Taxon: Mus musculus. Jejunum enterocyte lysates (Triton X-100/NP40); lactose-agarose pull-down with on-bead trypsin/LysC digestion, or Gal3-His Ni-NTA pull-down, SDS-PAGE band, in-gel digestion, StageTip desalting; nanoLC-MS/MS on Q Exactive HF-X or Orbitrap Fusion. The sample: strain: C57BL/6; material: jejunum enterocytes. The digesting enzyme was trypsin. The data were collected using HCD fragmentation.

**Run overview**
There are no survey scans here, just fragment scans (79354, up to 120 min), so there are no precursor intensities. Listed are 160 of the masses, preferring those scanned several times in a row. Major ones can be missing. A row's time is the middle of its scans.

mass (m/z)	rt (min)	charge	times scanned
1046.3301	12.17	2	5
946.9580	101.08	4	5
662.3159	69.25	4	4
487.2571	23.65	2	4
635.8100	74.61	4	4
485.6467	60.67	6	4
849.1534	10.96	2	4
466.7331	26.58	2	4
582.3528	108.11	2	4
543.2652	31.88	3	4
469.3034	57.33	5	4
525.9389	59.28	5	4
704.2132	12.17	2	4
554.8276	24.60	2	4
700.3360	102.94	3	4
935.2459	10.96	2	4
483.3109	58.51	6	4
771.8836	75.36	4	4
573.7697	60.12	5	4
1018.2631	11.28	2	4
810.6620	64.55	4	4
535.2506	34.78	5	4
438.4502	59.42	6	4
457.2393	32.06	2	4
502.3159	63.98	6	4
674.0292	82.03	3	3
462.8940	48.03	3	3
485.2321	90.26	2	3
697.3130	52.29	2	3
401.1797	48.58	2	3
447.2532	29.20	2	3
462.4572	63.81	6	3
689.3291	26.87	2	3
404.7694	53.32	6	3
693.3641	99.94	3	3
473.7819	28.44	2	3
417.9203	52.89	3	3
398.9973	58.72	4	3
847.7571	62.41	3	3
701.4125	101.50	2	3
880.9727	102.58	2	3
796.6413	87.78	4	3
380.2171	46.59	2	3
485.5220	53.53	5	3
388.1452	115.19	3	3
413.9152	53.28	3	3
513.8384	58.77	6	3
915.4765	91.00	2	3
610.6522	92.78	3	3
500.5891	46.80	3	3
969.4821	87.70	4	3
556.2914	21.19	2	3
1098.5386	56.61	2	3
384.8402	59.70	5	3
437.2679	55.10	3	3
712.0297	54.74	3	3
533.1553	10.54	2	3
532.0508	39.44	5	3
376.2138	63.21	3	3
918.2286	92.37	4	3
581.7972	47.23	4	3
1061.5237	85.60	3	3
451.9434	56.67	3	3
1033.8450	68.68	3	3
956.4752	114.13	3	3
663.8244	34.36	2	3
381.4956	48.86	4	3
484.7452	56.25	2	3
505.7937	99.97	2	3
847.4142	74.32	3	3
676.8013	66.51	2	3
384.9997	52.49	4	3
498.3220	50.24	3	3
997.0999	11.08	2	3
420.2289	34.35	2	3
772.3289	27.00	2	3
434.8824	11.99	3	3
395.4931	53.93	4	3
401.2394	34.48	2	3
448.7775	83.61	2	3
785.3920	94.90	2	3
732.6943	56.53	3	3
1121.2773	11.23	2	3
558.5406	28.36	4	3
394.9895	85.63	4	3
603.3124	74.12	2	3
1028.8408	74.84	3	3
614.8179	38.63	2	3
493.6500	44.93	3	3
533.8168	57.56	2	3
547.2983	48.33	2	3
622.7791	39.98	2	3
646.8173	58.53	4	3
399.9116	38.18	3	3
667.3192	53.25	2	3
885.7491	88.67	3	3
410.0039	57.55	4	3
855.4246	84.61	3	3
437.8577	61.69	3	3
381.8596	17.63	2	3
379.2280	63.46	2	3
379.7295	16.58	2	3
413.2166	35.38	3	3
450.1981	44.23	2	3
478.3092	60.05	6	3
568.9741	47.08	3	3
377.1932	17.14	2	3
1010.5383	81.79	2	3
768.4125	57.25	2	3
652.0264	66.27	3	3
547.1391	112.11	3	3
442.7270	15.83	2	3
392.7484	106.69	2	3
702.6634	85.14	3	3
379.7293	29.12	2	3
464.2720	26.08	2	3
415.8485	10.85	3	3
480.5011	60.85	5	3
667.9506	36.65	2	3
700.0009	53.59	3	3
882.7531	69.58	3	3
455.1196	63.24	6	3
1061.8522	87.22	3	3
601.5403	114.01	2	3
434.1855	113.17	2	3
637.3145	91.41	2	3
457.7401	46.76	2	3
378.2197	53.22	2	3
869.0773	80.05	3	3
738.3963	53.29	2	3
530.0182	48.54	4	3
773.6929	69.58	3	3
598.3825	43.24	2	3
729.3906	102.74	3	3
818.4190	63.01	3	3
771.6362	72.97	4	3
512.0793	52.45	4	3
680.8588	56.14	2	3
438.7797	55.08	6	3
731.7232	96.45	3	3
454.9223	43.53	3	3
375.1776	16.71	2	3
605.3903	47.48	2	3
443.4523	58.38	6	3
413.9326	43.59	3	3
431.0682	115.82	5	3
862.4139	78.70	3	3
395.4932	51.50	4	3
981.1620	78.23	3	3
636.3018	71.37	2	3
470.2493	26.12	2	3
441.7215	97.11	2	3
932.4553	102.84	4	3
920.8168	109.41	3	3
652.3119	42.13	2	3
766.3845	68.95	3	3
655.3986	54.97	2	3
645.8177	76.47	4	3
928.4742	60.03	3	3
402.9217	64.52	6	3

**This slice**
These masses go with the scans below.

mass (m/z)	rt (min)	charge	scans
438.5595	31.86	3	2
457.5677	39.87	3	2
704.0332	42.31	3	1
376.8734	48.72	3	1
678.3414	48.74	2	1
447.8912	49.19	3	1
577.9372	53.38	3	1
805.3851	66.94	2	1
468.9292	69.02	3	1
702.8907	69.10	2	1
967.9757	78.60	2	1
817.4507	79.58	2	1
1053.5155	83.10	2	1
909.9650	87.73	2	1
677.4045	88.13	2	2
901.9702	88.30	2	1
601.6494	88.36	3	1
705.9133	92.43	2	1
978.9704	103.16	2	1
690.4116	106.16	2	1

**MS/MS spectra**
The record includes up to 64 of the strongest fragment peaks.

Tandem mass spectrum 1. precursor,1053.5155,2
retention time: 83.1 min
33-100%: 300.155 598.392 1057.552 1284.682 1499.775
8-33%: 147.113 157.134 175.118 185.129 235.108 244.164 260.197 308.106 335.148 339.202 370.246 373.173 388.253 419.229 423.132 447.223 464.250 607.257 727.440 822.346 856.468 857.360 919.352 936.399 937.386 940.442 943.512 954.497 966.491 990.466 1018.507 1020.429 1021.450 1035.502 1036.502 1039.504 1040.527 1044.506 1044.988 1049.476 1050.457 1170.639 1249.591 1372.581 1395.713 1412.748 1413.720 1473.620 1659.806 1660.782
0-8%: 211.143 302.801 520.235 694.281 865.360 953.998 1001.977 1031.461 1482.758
ID: ALDFC(+57.02)SQNINSEEPLQLK
Reliability: confident
Labelled peaks: {"147.113": "y1", "260.197": "y2", "388.253": "y3", "598.392": "y5", "727.440": "y6", "856.468": "y7", "943.512": "y8", "1057.552": "y9", "1170.639": "y10", "1284.682": "y11", "1412.748": "y12", "1499.775": "y13", "1659.806": "y14", "185.129": "b2", "300.155": "b3", "447.223": "b4", "607.257": "b5", "694.281": "b6", "822.346": "b7", "936.399": "b8", "1049.476": "b9", "370.246": "y3-18", "1040.527": "y9-17", "1395.713": "y12-17", "1482.758": "y13-17", "919.352": "b8-17", "1031.461": "b9-18", "157.134": "a2", "419.229": "a4", "1044.506": "precursor-18^2", "1044.988": "precursor-17^2", "211.143": "internal PL", "308.106": "internal FC(+57.02)", "339.202": "internal PLQ", "423.132": "internal DFC(+57.02)"}

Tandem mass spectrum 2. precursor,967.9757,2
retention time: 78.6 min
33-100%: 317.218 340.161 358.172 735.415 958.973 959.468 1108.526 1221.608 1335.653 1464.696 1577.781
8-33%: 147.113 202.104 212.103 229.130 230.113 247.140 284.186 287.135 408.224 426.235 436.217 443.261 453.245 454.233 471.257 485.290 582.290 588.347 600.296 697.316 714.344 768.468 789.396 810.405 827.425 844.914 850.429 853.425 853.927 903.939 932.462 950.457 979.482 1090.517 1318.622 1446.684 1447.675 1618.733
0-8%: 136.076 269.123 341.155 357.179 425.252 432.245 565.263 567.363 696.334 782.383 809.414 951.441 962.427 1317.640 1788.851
ID: AGTQIENIEEDFRDGLK
Reliability: confident
Labelled peaks: {"147.113": "y1", "317.218": "y3", "432.245": "y4", "588.347": "y5", "735.415": "y6", "979.482": "y8", "1108.526": "y9", "1221.608": "y10", "1335.653": "y11", "1464.696": "y12", "1577.781": "y13", "789.396": "y13^2", "853.425": "y14^2", "903.939": "y15^2", "932.462": "y16^2", "230.113": "b3", "358.172": "b4", "471.257": "b5", "600.296": "b6", "714.344": "b7", "827.425": "b8", "1618.733": "b14", "1788.851": "b16", "1090.517": "y9-18", "1317.640": "y11-18", "1318.622": "y11-17", "1446.684": "y12-18", "1447.675": "y12-17", "844.914": "y14-17^2", "212.103": "b3-18", "340.161": "b4-18", "453.245": "b5-18", "454.233": "b5-17", "582.290": "b6-18", "696.334": "b7-18", "697.316": "b7-17", "809.414": "b8-18", "810.405": "b8-17", "443.261": "a5", "958.973": "precursor-18^2", "959.468": "precursor-17^2", "269.123": "internal GTQ-18", "287.135": "internal GTQ", "357.179": "internal IEN", "853.927": "y14^2 M+1"}

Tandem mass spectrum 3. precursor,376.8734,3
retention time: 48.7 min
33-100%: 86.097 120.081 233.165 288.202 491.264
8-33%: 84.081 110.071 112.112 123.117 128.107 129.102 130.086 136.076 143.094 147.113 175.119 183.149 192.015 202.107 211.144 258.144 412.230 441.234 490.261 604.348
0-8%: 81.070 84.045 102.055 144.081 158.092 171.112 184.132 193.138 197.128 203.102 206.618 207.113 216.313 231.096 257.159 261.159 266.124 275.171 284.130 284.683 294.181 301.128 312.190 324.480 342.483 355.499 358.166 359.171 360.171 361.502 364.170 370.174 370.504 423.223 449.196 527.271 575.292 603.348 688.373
ID: (+26.02)-LATELYHQK
Reliability: probable
Labelled peaks: {"147.113": "y1", "275.171": "y2", "412.230": "y3", "206.618": "y3^2", "575.292": "y4", "688.373": "y5", "211.144": "b2", "312.190": "b3", "441.234": "b4", "129.102": "y1-18", "130.086": "y1-17", "257.159": "y2-18", "258.144": "y2-17", "294.181": "b3-18", "423.223": "b4-18", "112.112": "a1", "183.149": "a2", "84.045": "Imm-E-18", "84.081": "Imm-K-17", "86.097": "Imm-L/I", "102.055": "Imm-E", "110.071": "Imm-H", "136.076": "Imm-Y"}

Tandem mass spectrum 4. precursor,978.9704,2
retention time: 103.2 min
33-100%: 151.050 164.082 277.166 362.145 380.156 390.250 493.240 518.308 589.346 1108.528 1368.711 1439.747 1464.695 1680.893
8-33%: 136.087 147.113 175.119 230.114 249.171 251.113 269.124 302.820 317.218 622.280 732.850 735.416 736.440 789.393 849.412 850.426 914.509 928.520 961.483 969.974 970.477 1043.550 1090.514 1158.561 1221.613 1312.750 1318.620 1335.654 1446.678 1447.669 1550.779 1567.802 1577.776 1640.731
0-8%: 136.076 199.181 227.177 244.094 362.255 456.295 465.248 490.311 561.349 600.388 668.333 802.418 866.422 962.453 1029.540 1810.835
ID: not identified

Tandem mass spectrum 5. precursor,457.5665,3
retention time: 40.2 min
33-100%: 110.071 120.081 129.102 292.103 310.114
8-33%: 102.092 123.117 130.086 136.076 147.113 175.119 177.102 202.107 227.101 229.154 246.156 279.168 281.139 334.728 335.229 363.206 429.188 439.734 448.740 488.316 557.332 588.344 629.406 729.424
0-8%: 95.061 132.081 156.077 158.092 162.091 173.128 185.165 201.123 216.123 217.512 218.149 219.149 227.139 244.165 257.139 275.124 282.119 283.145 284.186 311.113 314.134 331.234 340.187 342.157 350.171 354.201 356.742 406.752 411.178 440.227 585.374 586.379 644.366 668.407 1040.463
ID: FH(+57.02)HTFSPEIAK
Reliability: possible
Alternatives: (+57.02)-FHHTFSPEIAK, unlikely
Too few site-determining ions to place the modification firmly.
Labelled peaks, taking the likeliest candidate: {"147.113": "y1", "218.149": "y2", "331.234": "y3", "557.332": "y5", "279.168": "y5^2", "644.366": "y6", "342.157": "b2", "1040.463": "b8", "129.102": "y1-18", "130.086": "y1-17", "201.123": "y2-17", "314.134": "internal SPE", "340.187": "internal PEI", "110.071": "Imm-H", "120.081": "Imm-F"}

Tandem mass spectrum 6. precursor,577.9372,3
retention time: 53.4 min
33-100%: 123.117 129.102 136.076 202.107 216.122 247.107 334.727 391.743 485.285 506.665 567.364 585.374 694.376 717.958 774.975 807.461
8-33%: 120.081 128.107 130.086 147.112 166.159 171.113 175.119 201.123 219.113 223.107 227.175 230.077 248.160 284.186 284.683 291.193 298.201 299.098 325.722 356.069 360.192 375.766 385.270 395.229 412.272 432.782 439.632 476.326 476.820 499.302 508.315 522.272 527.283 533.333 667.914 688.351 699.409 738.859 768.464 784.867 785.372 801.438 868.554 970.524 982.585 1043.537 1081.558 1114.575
ID: YSLLDHGEGHFDVDK
Reliability: possible
Labelled peaks: {"147.112": "y1", "784.867": "y14^2", "129.102": "y1-18", "130.086": "y1-17", "223.107": "a2", "120.081": "Imm-F", "136.076": "Imm-Y", "785.372": "y14^2 M+1"}

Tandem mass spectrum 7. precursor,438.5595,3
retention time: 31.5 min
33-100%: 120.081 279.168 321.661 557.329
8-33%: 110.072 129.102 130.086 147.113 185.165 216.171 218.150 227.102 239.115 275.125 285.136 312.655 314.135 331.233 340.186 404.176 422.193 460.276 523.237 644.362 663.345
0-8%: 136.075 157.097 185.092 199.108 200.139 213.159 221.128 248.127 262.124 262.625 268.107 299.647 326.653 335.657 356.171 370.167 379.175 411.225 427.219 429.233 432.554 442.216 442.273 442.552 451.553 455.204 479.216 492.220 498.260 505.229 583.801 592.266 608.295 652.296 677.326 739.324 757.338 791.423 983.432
ID: FHHTFSPEIAK
Reliability: confident
Labelled peaks: {"147.113": "y1", "218.150": "y2", "331.233": "y3", "460.276": "y4", "557.329": "y5", "279.168": "y5^2", "644.362": "y6", "791.423": "y7", "583.801": "y10^2", "285.136": "b2", "422.193": "b3", "523.237": "b4", "262.124": "b4^2", "335.657": "b5^2", "757.338": "b6", "379.175": "b6^2", "983.432": "b8", "492.220": "b8^2", "129.102": "y1-18", "130.086": "y1-17", "200.139": "y2-18", "505.229": "b4-18", "652.296": "b5-18", "326.653": "b5-18^2", "739.324": "b6-18", "370.167": "b6-18^2", "432.554": "precursor-18^3", "157.097": "internal SP-28", "185.092": "internal SP", "199.108": "internal PE-28", "227.102": "internal PE", "239.115": "internal HT", "275.125": "internal HH", "314.135": "internal SPE", "340.186": "internal PEI", "411.225": "internal PEIA", "427.219": "internal SPEI", "110.072": "Imm-H", "120.081": "Imm-F"}

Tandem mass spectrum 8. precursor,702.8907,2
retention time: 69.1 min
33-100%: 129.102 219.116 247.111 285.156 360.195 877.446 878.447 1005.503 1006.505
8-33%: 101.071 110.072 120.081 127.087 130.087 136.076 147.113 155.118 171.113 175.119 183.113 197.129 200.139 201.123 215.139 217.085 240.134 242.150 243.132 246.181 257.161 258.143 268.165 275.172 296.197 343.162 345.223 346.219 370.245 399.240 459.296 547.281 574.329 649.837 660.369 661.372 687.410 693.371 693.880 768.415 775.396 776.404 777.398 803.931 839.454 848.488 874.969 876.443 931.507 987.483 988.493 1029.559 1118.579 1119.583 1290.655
ID: EIADKFINEVVK
Reliability: probable
Labelled peaks: {"147.113": "y1", "246.181": "y2", "848.488": "y7", "243.132": "b2", "129.102": "y1-18", "130.087": "y1-17", "215.139": "a2", "693.880": "precursor-18^2", "120.081": "Imm-F"}
Likely interfering peptide: IGNLQTDLSDGLR/2 at m/z 701.37, with b2 171.113, y1 175.119, b3 285.156, y3 345.223, y5 547.281, y6 660.369, y7 775.396, y8 876.443

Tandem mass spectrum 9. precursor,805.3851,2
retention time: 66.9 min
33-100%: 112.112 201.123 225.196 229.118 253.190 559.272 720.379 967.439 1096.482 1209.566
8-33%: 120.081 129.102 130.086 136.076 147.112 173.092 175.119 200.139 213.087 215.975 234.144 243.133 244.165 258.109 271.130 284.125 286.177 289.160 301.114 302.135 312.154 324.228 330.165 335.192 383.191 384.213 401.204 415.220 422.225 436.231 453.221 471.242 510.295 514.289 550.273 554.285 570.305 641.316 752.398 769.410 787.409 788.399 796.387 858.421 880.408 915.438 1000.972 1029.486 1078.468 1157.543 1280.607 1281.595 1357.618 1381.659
ID: VETALESC(+57.02)GLNFNR
Reliability: confident
Labelled peaks: {"175.119": "y1", "289.160": "y2", "436.231": "y3", "550.273": "y4", "720.379": "y6", "880.408": "y7", "967.439": "y8", "1096.482": "y9", "1209.566": "y10", "1280.607": "y11", "1381.659": "y12", "229.118": "b2", "330.165": "b3", "401.204": "b4", "514.289": "b5", "1078.468": "y9-18", "312.154": "b3-18", "383.191": "b4-18", "201.123": "a2", "796.387": "precursor-18^2", "173.092": "internal TA", "243.133": "internal LE", "284.125": "internal ETA-18", "286.177": "internal TAL", "302.135": "internal ETA", "415.220": "internal ETAL", "120.081": "Imm-F"}

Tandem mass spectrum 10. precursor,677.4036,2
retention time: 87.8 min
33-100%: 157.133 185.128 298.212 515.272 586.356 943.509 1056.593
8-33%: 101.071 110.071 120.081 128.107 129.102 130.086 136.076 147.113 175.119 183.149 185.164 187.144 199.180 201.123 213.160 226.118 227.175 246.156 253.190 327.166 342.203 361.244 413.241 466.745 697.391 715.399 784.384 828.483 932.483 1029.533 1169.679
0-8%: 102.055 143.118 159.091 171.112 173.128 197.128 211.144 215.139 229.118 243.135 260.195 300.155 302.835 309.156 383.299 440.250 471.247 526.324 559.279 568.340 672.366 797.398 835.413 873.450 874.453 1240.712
ID: IAILDIEPQTLK
Reliability: confident
Labelled peaks: {"147.113": "y1", "260.195": "y2", "361.244": "y3", "586.356": "y5", "715.399": "y6", "828.483": "y7", "943.509": "y8", "1056.593": "y9", "1169.679": "y10", "1240.712": "y11", "185.128": "b2", "298.212": "b3", "526.324": "b5", "129.102": "y1-18", "130.086": "y1-17", "568.340": "y5-18", "697.391": "y6-18", "157.133": "a2", "187.144": "internal TL-28", "197.128": "internal TL-18", "199.180": "internal IL-28", "201.123": "internal LD-28", "215.139": "internal TL", "226.118": "internal PQ", "227.175": "internal IL", "229.118": "internal LD", "243.135": "internal IE", "309.156": "internal PQT-18", "327.166": "internal PQT", "342.203": "internal ILD", "413.241": "internal AILD", "440.250": "internal PQTL", "471.247": "internal LDIE", "101.071": "Imm-Q", "102.055": "Imm-E"}

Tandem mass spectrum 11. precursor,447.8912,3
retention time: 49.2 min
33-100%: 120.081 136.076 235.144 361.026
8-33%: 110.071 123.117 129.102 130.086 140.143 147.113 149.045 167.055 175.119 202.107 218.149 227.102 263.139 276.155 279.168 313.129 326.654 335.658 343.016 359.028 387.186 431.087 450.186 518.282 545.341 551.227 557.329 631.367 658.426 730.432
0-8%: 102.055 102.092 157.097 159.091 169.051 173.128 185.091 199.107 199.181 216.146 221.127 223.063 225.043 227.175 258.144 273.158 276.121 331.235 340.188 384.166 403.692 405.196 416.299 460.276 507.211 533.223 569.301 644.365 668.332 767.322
Relative to scan 7, the neutral mass is about 28.00 Da heavier. The peaks in common include scan 7's y1, y2, y3, y4, y5, y5^2 and y6. Moved by the same mass, divided by the ion's charge: that scan's b2 to 313.129, b3 to 450.186, b4^2 to 276.121.
ID: (+27.99)-FHHTFSPEIAK
Reliability: likely
Labelled peaks: {"147.113": "y1", "218.149": "y2", "331.235": "y3", "460.276": "y4", "557.329": "y5", "279.168": "y5^2", "644.365": "y6", "313.129": "b2", "450.186": "b3", "276.121": "b4^2", "129.102": "y1-18", "130.086": "y1-17", "533.223": "b4-18", "767.322": "b6-18", "384.166": "b6-18^2", "340.188": "internal PEI", "102.055": "Imm-E", "110.071": "Imm-H", "120.081": "Imm-F"}

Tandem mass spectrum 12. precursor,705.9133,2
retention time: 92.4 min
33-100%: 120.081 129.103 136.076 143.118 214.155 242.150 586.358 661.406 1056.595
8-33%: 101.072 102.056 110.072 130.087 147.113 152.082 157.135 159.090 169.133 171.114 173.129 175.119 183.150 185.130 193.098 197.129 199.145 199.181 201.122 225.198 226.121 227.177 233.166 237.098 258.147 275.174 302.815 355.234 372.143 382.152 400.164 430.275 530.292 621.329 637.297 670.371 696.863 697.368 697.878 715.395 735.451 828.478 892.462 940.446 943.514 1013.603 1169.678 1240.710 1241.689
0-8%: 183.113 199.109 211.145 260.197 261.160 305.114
Against scan 10, this peptide measures about 57.02 Da heavier. Recurring here: that scan's y2, y5, y6, y7, y8, y9, y10 and y11. Moved by the same mass: that scan's b2 to 242.150, b3 to 355.234.
ID: (+57.02)-IAILDIEPQTLK
Reliability: probable
Labelled peaks: {"147.113": "y1", "260.197": "y2", "586.358": "y5", "715.395": "y6", "828.478": "y7", "943.514": "y8", "1056.595": "y9", "1169.678": "y10", "1240.710": "y11", "171.114": "b1", "242.150": "b2", "355.234": "b3", "129.103": "y1-18", "130.087": "y1-17", "143.118": "a1", "214.155": "a2", "157.135": "internal AI-28", "185.130": "internal AI", "199.181": "internal IL-28", "226.121": "internal PQ", "227.177": "internal IL", "101.072": "Imm-Q", "102.056": "Imm-E"}

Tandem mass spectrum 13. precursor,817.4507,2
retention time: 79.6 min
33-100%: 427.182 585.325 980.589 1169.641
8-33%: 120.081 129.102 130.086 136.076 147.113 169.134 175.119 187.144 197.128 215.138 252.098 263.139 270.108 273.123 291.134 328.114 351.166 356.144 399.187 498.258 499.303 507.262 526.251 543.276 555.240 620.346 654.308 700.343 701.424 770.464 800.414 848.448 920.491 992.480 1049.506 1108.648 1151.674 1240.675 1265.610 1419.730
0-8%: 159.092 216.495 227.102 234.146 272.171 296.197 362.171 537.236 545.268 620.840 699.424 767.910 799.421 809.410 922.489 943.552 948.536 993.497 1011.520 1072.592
ID: VPDDVQPIASLPGVAR
Reliability: confident
Labelled peaks: {"175.119": "y1", "499.303": "y5", "980.589": "y10", "1108.648": "y11", "767.910": "y15^2", "197.128": "b2", "427.182": "b4", "526.251": "b5", "654.308": "b6", "169.134": "a2", "399.187": "a4", "498.258": "a5", "328.114": "internal PDD", "555.240": "internal PDDVQ"}

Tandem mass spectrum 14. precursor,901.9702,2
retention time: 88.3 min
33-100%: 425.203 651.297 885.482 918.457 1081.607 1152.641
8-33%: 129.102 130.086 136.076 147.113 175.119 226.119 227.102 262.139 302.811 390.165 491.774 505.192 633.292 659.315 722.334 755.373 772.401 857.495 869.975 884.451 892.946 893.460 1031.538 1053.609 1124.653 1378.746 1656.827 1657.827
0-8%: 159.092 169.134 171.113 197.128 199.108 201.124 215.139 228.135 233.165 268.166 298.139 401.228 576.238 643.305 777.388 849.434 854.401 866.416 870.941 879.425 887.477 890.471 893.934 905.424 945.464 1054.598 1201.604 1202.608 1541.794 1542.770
ID: (+26.02)-FAREEIIPVAPEYDK
Reliability: likely
Labelled peaks: {"147.113": "y1", "262.139": "y2", "425.203": "y3", "651.297": "y5", "722.334": "y6", "918.457": "y8", "1031.538": "y9", "401.228": "b3", "659.315": "b5", "772.401": "b6", "885.482": "b7", "491.774": "b8^2", "1081.607": "b9", "1152.641": "b10", "1378.746": "b12", "1541.794": "b13", "1656.827": "b14", "129.102": "y1-18", "130.086": "y1-17", "633.292": "y5-18", "755.373": "b6-17", "1053.609": "a9", "1124.653": "a10", "893.460": "precursor-17^2", "169.134": "internal PV-28", "171.113": "internal VA", "197.128": "internal PV", "199.108": "internal PE-28", "227.102": "internal PE", "268.166": "internal PVA", "298.139": "internal APE", "390.165": "internal PEY", "505.192": "internal PEYD", "136.076": "Imm-Y", "1657.827": "b14 M+1"}

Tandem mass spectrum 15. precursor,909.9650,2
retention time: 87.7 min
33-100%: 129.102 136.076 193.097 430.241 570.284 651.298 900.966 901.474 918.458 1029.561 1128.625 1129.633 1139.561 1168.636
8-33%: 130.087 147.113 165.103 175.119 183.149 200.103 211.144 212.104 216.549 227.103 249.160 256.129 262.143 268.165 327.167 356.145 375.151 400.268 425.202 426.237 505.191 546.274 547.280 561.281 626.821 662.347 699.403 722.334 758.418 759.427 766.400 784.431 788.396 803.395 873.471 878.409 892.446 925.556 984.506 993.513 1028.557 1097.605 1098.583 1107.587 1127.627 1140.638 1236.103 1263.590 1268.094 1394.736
ID: (+42.01)-FAREEIIPVAPEYDK
Reliability: possible
Labelled peaks: {"147.113": "y1", "262.143": "y2", "425.202": "y3", "651.298": "y5", "722.334": "y6", "918.458": "y8", "546.274": "b4", "788.396": "b6", "901.474": "b7", "1097.605": "b9", "1168.636": "b10", "1394.736": "b12", "129.102": "y1-18", "130.087": "y1-17", "803.395": "y7-18", "1140.638": "a10", "900.966": "precursor-18^2", "268.165": "internal PVA", "505.191": "internal PEYD", "136.076": "Imm-Y"}

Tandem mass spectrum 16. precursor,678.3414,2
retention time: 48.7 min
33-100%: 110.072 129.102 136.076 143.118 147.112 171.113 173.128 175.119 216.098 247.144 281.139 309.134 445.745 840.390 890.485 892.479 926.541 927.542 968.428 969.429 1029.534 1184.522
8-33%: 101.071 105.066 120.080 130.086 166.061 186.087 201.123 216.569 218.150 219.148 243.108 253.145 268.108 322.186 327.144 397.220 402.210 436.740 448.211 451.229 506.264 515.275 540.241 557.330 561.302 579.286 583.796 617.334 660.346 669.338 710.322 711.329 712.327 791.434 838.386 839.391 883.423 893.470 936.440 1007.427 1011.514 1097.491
Relative to scan 7, this peptide measures about 42.01 Da heavier. Shared peaks include that scan's y1, y2, y5, y7 and y10^2. Shifted by that mass: scan 7's b2 to 327.144.
ID: (+42.01)-FHHTFSPEIAK
Reliability: likely
Labelled peaks: {"147.112": "y1", "218.150": "y2", "557.330": "y5", "791.434": "y7", "892.479": "y8", "1029.534": "y9", "515.275": "y9^2", "583.796": "y10^2", "327.144": "b2", "712.327": "b5", "129.102": "y1-18", "130.086": "y1-17", "201.123": "y2-17", "1011.514": "y9-18", "506.264": "y9-18^2", "309.134": "b2-18", "1007.427": "b8-18", "669.338": "precursor-18^2", "110.072": "Imm-H", "120.080": "Imm-F"}

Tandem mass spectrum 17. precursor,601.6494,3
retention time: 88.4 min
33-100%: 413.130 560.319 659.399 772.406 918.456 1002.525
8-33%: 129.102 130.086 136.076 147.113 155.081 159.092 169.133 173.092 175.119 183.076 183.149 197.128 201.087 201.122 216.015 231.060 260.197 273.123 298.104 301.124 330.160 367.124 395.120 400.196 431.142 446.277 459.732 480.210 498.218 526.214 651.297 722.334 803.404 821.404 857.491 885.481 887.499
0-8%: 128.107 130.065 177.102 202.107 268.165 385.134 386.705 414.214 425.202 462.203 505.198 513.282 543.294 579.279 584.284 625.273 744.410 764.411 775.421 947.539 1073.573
ID: (+26.02)-FAREEIIPVAPEYDK
Reliability: possible
Labelled peaks: {"147.113": "y1", "425.202": "y3", "651.297": "y5", "722.334": "y6", "821.404": "y7", "918.456": "y8", "459.732": "y8^2", "330.160": "b5^2", "386.705": "b6^2", "885.481": "b7", "129.102": "y1-18", "130.086": "y1-17", "857.491": "a7", "268.165": "internal PVA", "136.076": "Imm-Y"}

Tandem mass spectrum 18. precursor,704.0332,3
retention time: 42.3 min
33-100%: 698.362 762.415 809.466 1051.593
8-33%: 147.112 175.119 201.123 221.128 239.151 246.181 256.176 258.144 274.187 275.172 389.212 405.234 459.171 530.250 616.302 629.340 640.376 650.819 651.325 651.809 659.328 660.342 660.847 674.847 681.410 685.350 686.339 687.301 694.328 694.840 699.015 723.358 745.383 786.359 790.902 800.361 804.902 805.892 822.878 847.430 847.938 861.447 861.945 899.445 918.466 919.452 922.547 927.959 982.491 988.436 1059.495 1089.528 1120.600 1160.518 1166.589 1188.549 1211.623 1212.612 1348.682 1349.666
ID: VRPITNQIEC(+57.02)HPYLNQK
Reliability: confident
Labelled peaks: {"147.112": "y1", "275.172": "y2", "389.212": "y3", "762.415": "y6", "1059.495": "y8", "530.250": "y8^2", "1188.549": "y9", "651.325": "y10^2", "822.878": "y13^2", "927.959": "y15^2", "256.176": "b2", "681.410": "b6", "809.466": "b7", "405.234": "b7^2", "922.547": "b8", "1051.593": "b9", "1211.623": "b10", "1348.682": "b11", "674.847": "b11^2", "723.358": "b12^2", "804.902": "b13^2", "861.447": "b14^2", "918.466": "b15^2", "982.491": "b16^2", "258.144": "y2-17", "745.383": "y6-17", "919.452": "y15-17^2", "239.151": "b2-17", "698.362": "precursor-17^3", "861.945": "b14^2 M+1"}

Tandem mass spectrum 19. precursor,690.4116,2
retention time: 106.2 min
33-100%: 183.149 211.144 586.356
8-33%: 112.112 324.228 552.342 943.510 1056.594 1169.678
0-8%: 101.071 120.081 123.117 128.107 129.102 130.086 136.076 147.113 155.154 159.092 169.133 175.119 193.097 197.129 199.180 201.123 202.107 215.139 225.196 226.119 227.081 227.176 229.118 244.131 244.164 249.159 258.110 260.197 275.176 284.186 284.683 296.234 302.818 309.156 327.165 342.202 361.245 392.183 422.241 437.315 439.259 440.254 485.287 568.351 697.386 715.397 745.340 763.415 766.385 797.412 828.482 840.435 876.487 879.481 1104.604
Against scan 10, this peptide measures about 26.02 Da heavier. The peaks in common include that scan's y2, y3, y5, y6, y7, y8, y9 and y10. Shifted by that mass: scan 10's b2 to 211.144, b3 to 324.228, b5 to 552.342.
ID: (+26.02)-IAILDIEPQTLK
Reliability: probable
Labelled peaks: {"147.113": "y1", "260.197": "y2", "361.245": "y3", "586.356": "y5", "715.397": "y6", "828.482": "y7", "943.510": "y8", "1056.594": "y9", "1169.678": "y10", "211.144": "b2", "324.228": "b3", "437.315": "b4", "552.342": "b5", "129.102": "y1-18", "130.086": "y1-17", "568.351": "y5-18", "697.386": "y6-18", "112.112": "a1", "183.149": "a2", "296.234": "a3", "197.129": "internal TL-18", "199.180": "internal IL-28", "201.123": "internal LD-28", "215.139": "internal TL", "226.119": "internal PQ", "227.176": "internal IL", "229.118": "internal LD", "309.156": "internal PQT-18", "327.165": "internal PQT", "342.202": "internal ILD", "440.254": "internal PQTL", "101.071": "Imm-Q"}

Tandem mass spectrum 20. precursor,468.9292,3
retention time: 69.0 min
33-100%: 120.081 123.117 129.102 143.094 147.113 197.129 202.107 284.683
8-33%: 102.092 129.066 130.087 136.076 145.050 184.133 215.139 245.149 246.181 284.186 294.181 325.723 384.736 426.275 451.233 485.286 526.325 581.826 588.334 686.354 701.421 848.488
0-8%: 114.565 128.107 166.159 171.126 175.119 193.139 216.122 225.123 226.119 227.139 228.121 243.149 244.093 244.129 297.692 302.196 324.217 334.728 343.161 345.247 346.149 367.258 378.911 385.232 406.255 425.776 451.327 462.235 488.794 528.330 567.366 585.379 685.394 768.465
The same neutral mass as scan 8, at another charge and at about the same time. Recurring here: that scan's y1, y2 and y7.
ID: EIADKFINEVVK
Reliability: confident
Labelled peaks: {"147.113": "y1", "246.181": "y2", "345.247": "y3", "588.334": "y5", "701.421": "y6", "848.488": "y7", "488.794": "y8^2", "581.826": "y10^2", "129.102": "y1-18", "130.087": "y1-17", "225.123": "b2-18", "686.354": "b6-18", "215.139": "a2", "343.161": "internal NEV", "462.235": "internal ADKF", "120.081": "Imm-F"}

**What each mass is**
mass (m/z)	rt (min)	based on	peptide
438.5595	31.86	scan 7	FHHTFSPEIAK
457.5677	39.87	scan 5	FH(+57.02)HTFSPEIAK (only a guess)
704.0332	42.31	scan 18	VRPITNQIEC(+57.02)HPYLNQK
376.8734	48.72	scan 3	(+26.02)-LATELYHQK
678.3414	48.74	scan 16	(+42.01)-FHHTFSPEIAK (uncertain)
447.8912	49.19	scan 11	(+27.99)-FHHTFSPEIAK (uncertain)
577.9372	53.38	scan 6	YSLLDHGEGHFDVDK (uncertain)
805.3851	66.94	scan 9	VETALESC(+57.02)GLNFNR
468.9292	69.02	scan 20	EIADKFINEVVK
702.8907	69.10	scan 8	EIADKFINEVVK
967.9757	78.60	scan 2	AGTQIENIEEDFRDGLK
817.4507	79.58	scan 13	VPDDVQPIASLPGVAR
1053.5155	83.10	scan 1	ALDFC(+57.02)SQNINSEEPLQLK
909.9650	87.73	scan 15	(+42.01)-FAREEIIPVAPEYDK (only a guess)
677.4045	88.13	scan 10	IAILDIEPQTLK
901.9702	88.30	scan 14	(+26.02)-FAREEIIPVAPEYDK (uncertain)
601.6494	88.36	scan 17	(+26.02)-FAREEIIPVAPEYDK (uncertain)
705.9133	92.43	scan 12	(+57.02)-IAILDIEPQTLK
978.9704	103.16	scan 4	unassigned
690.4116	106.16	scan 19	(+26.02)-IAILDIEPQTLK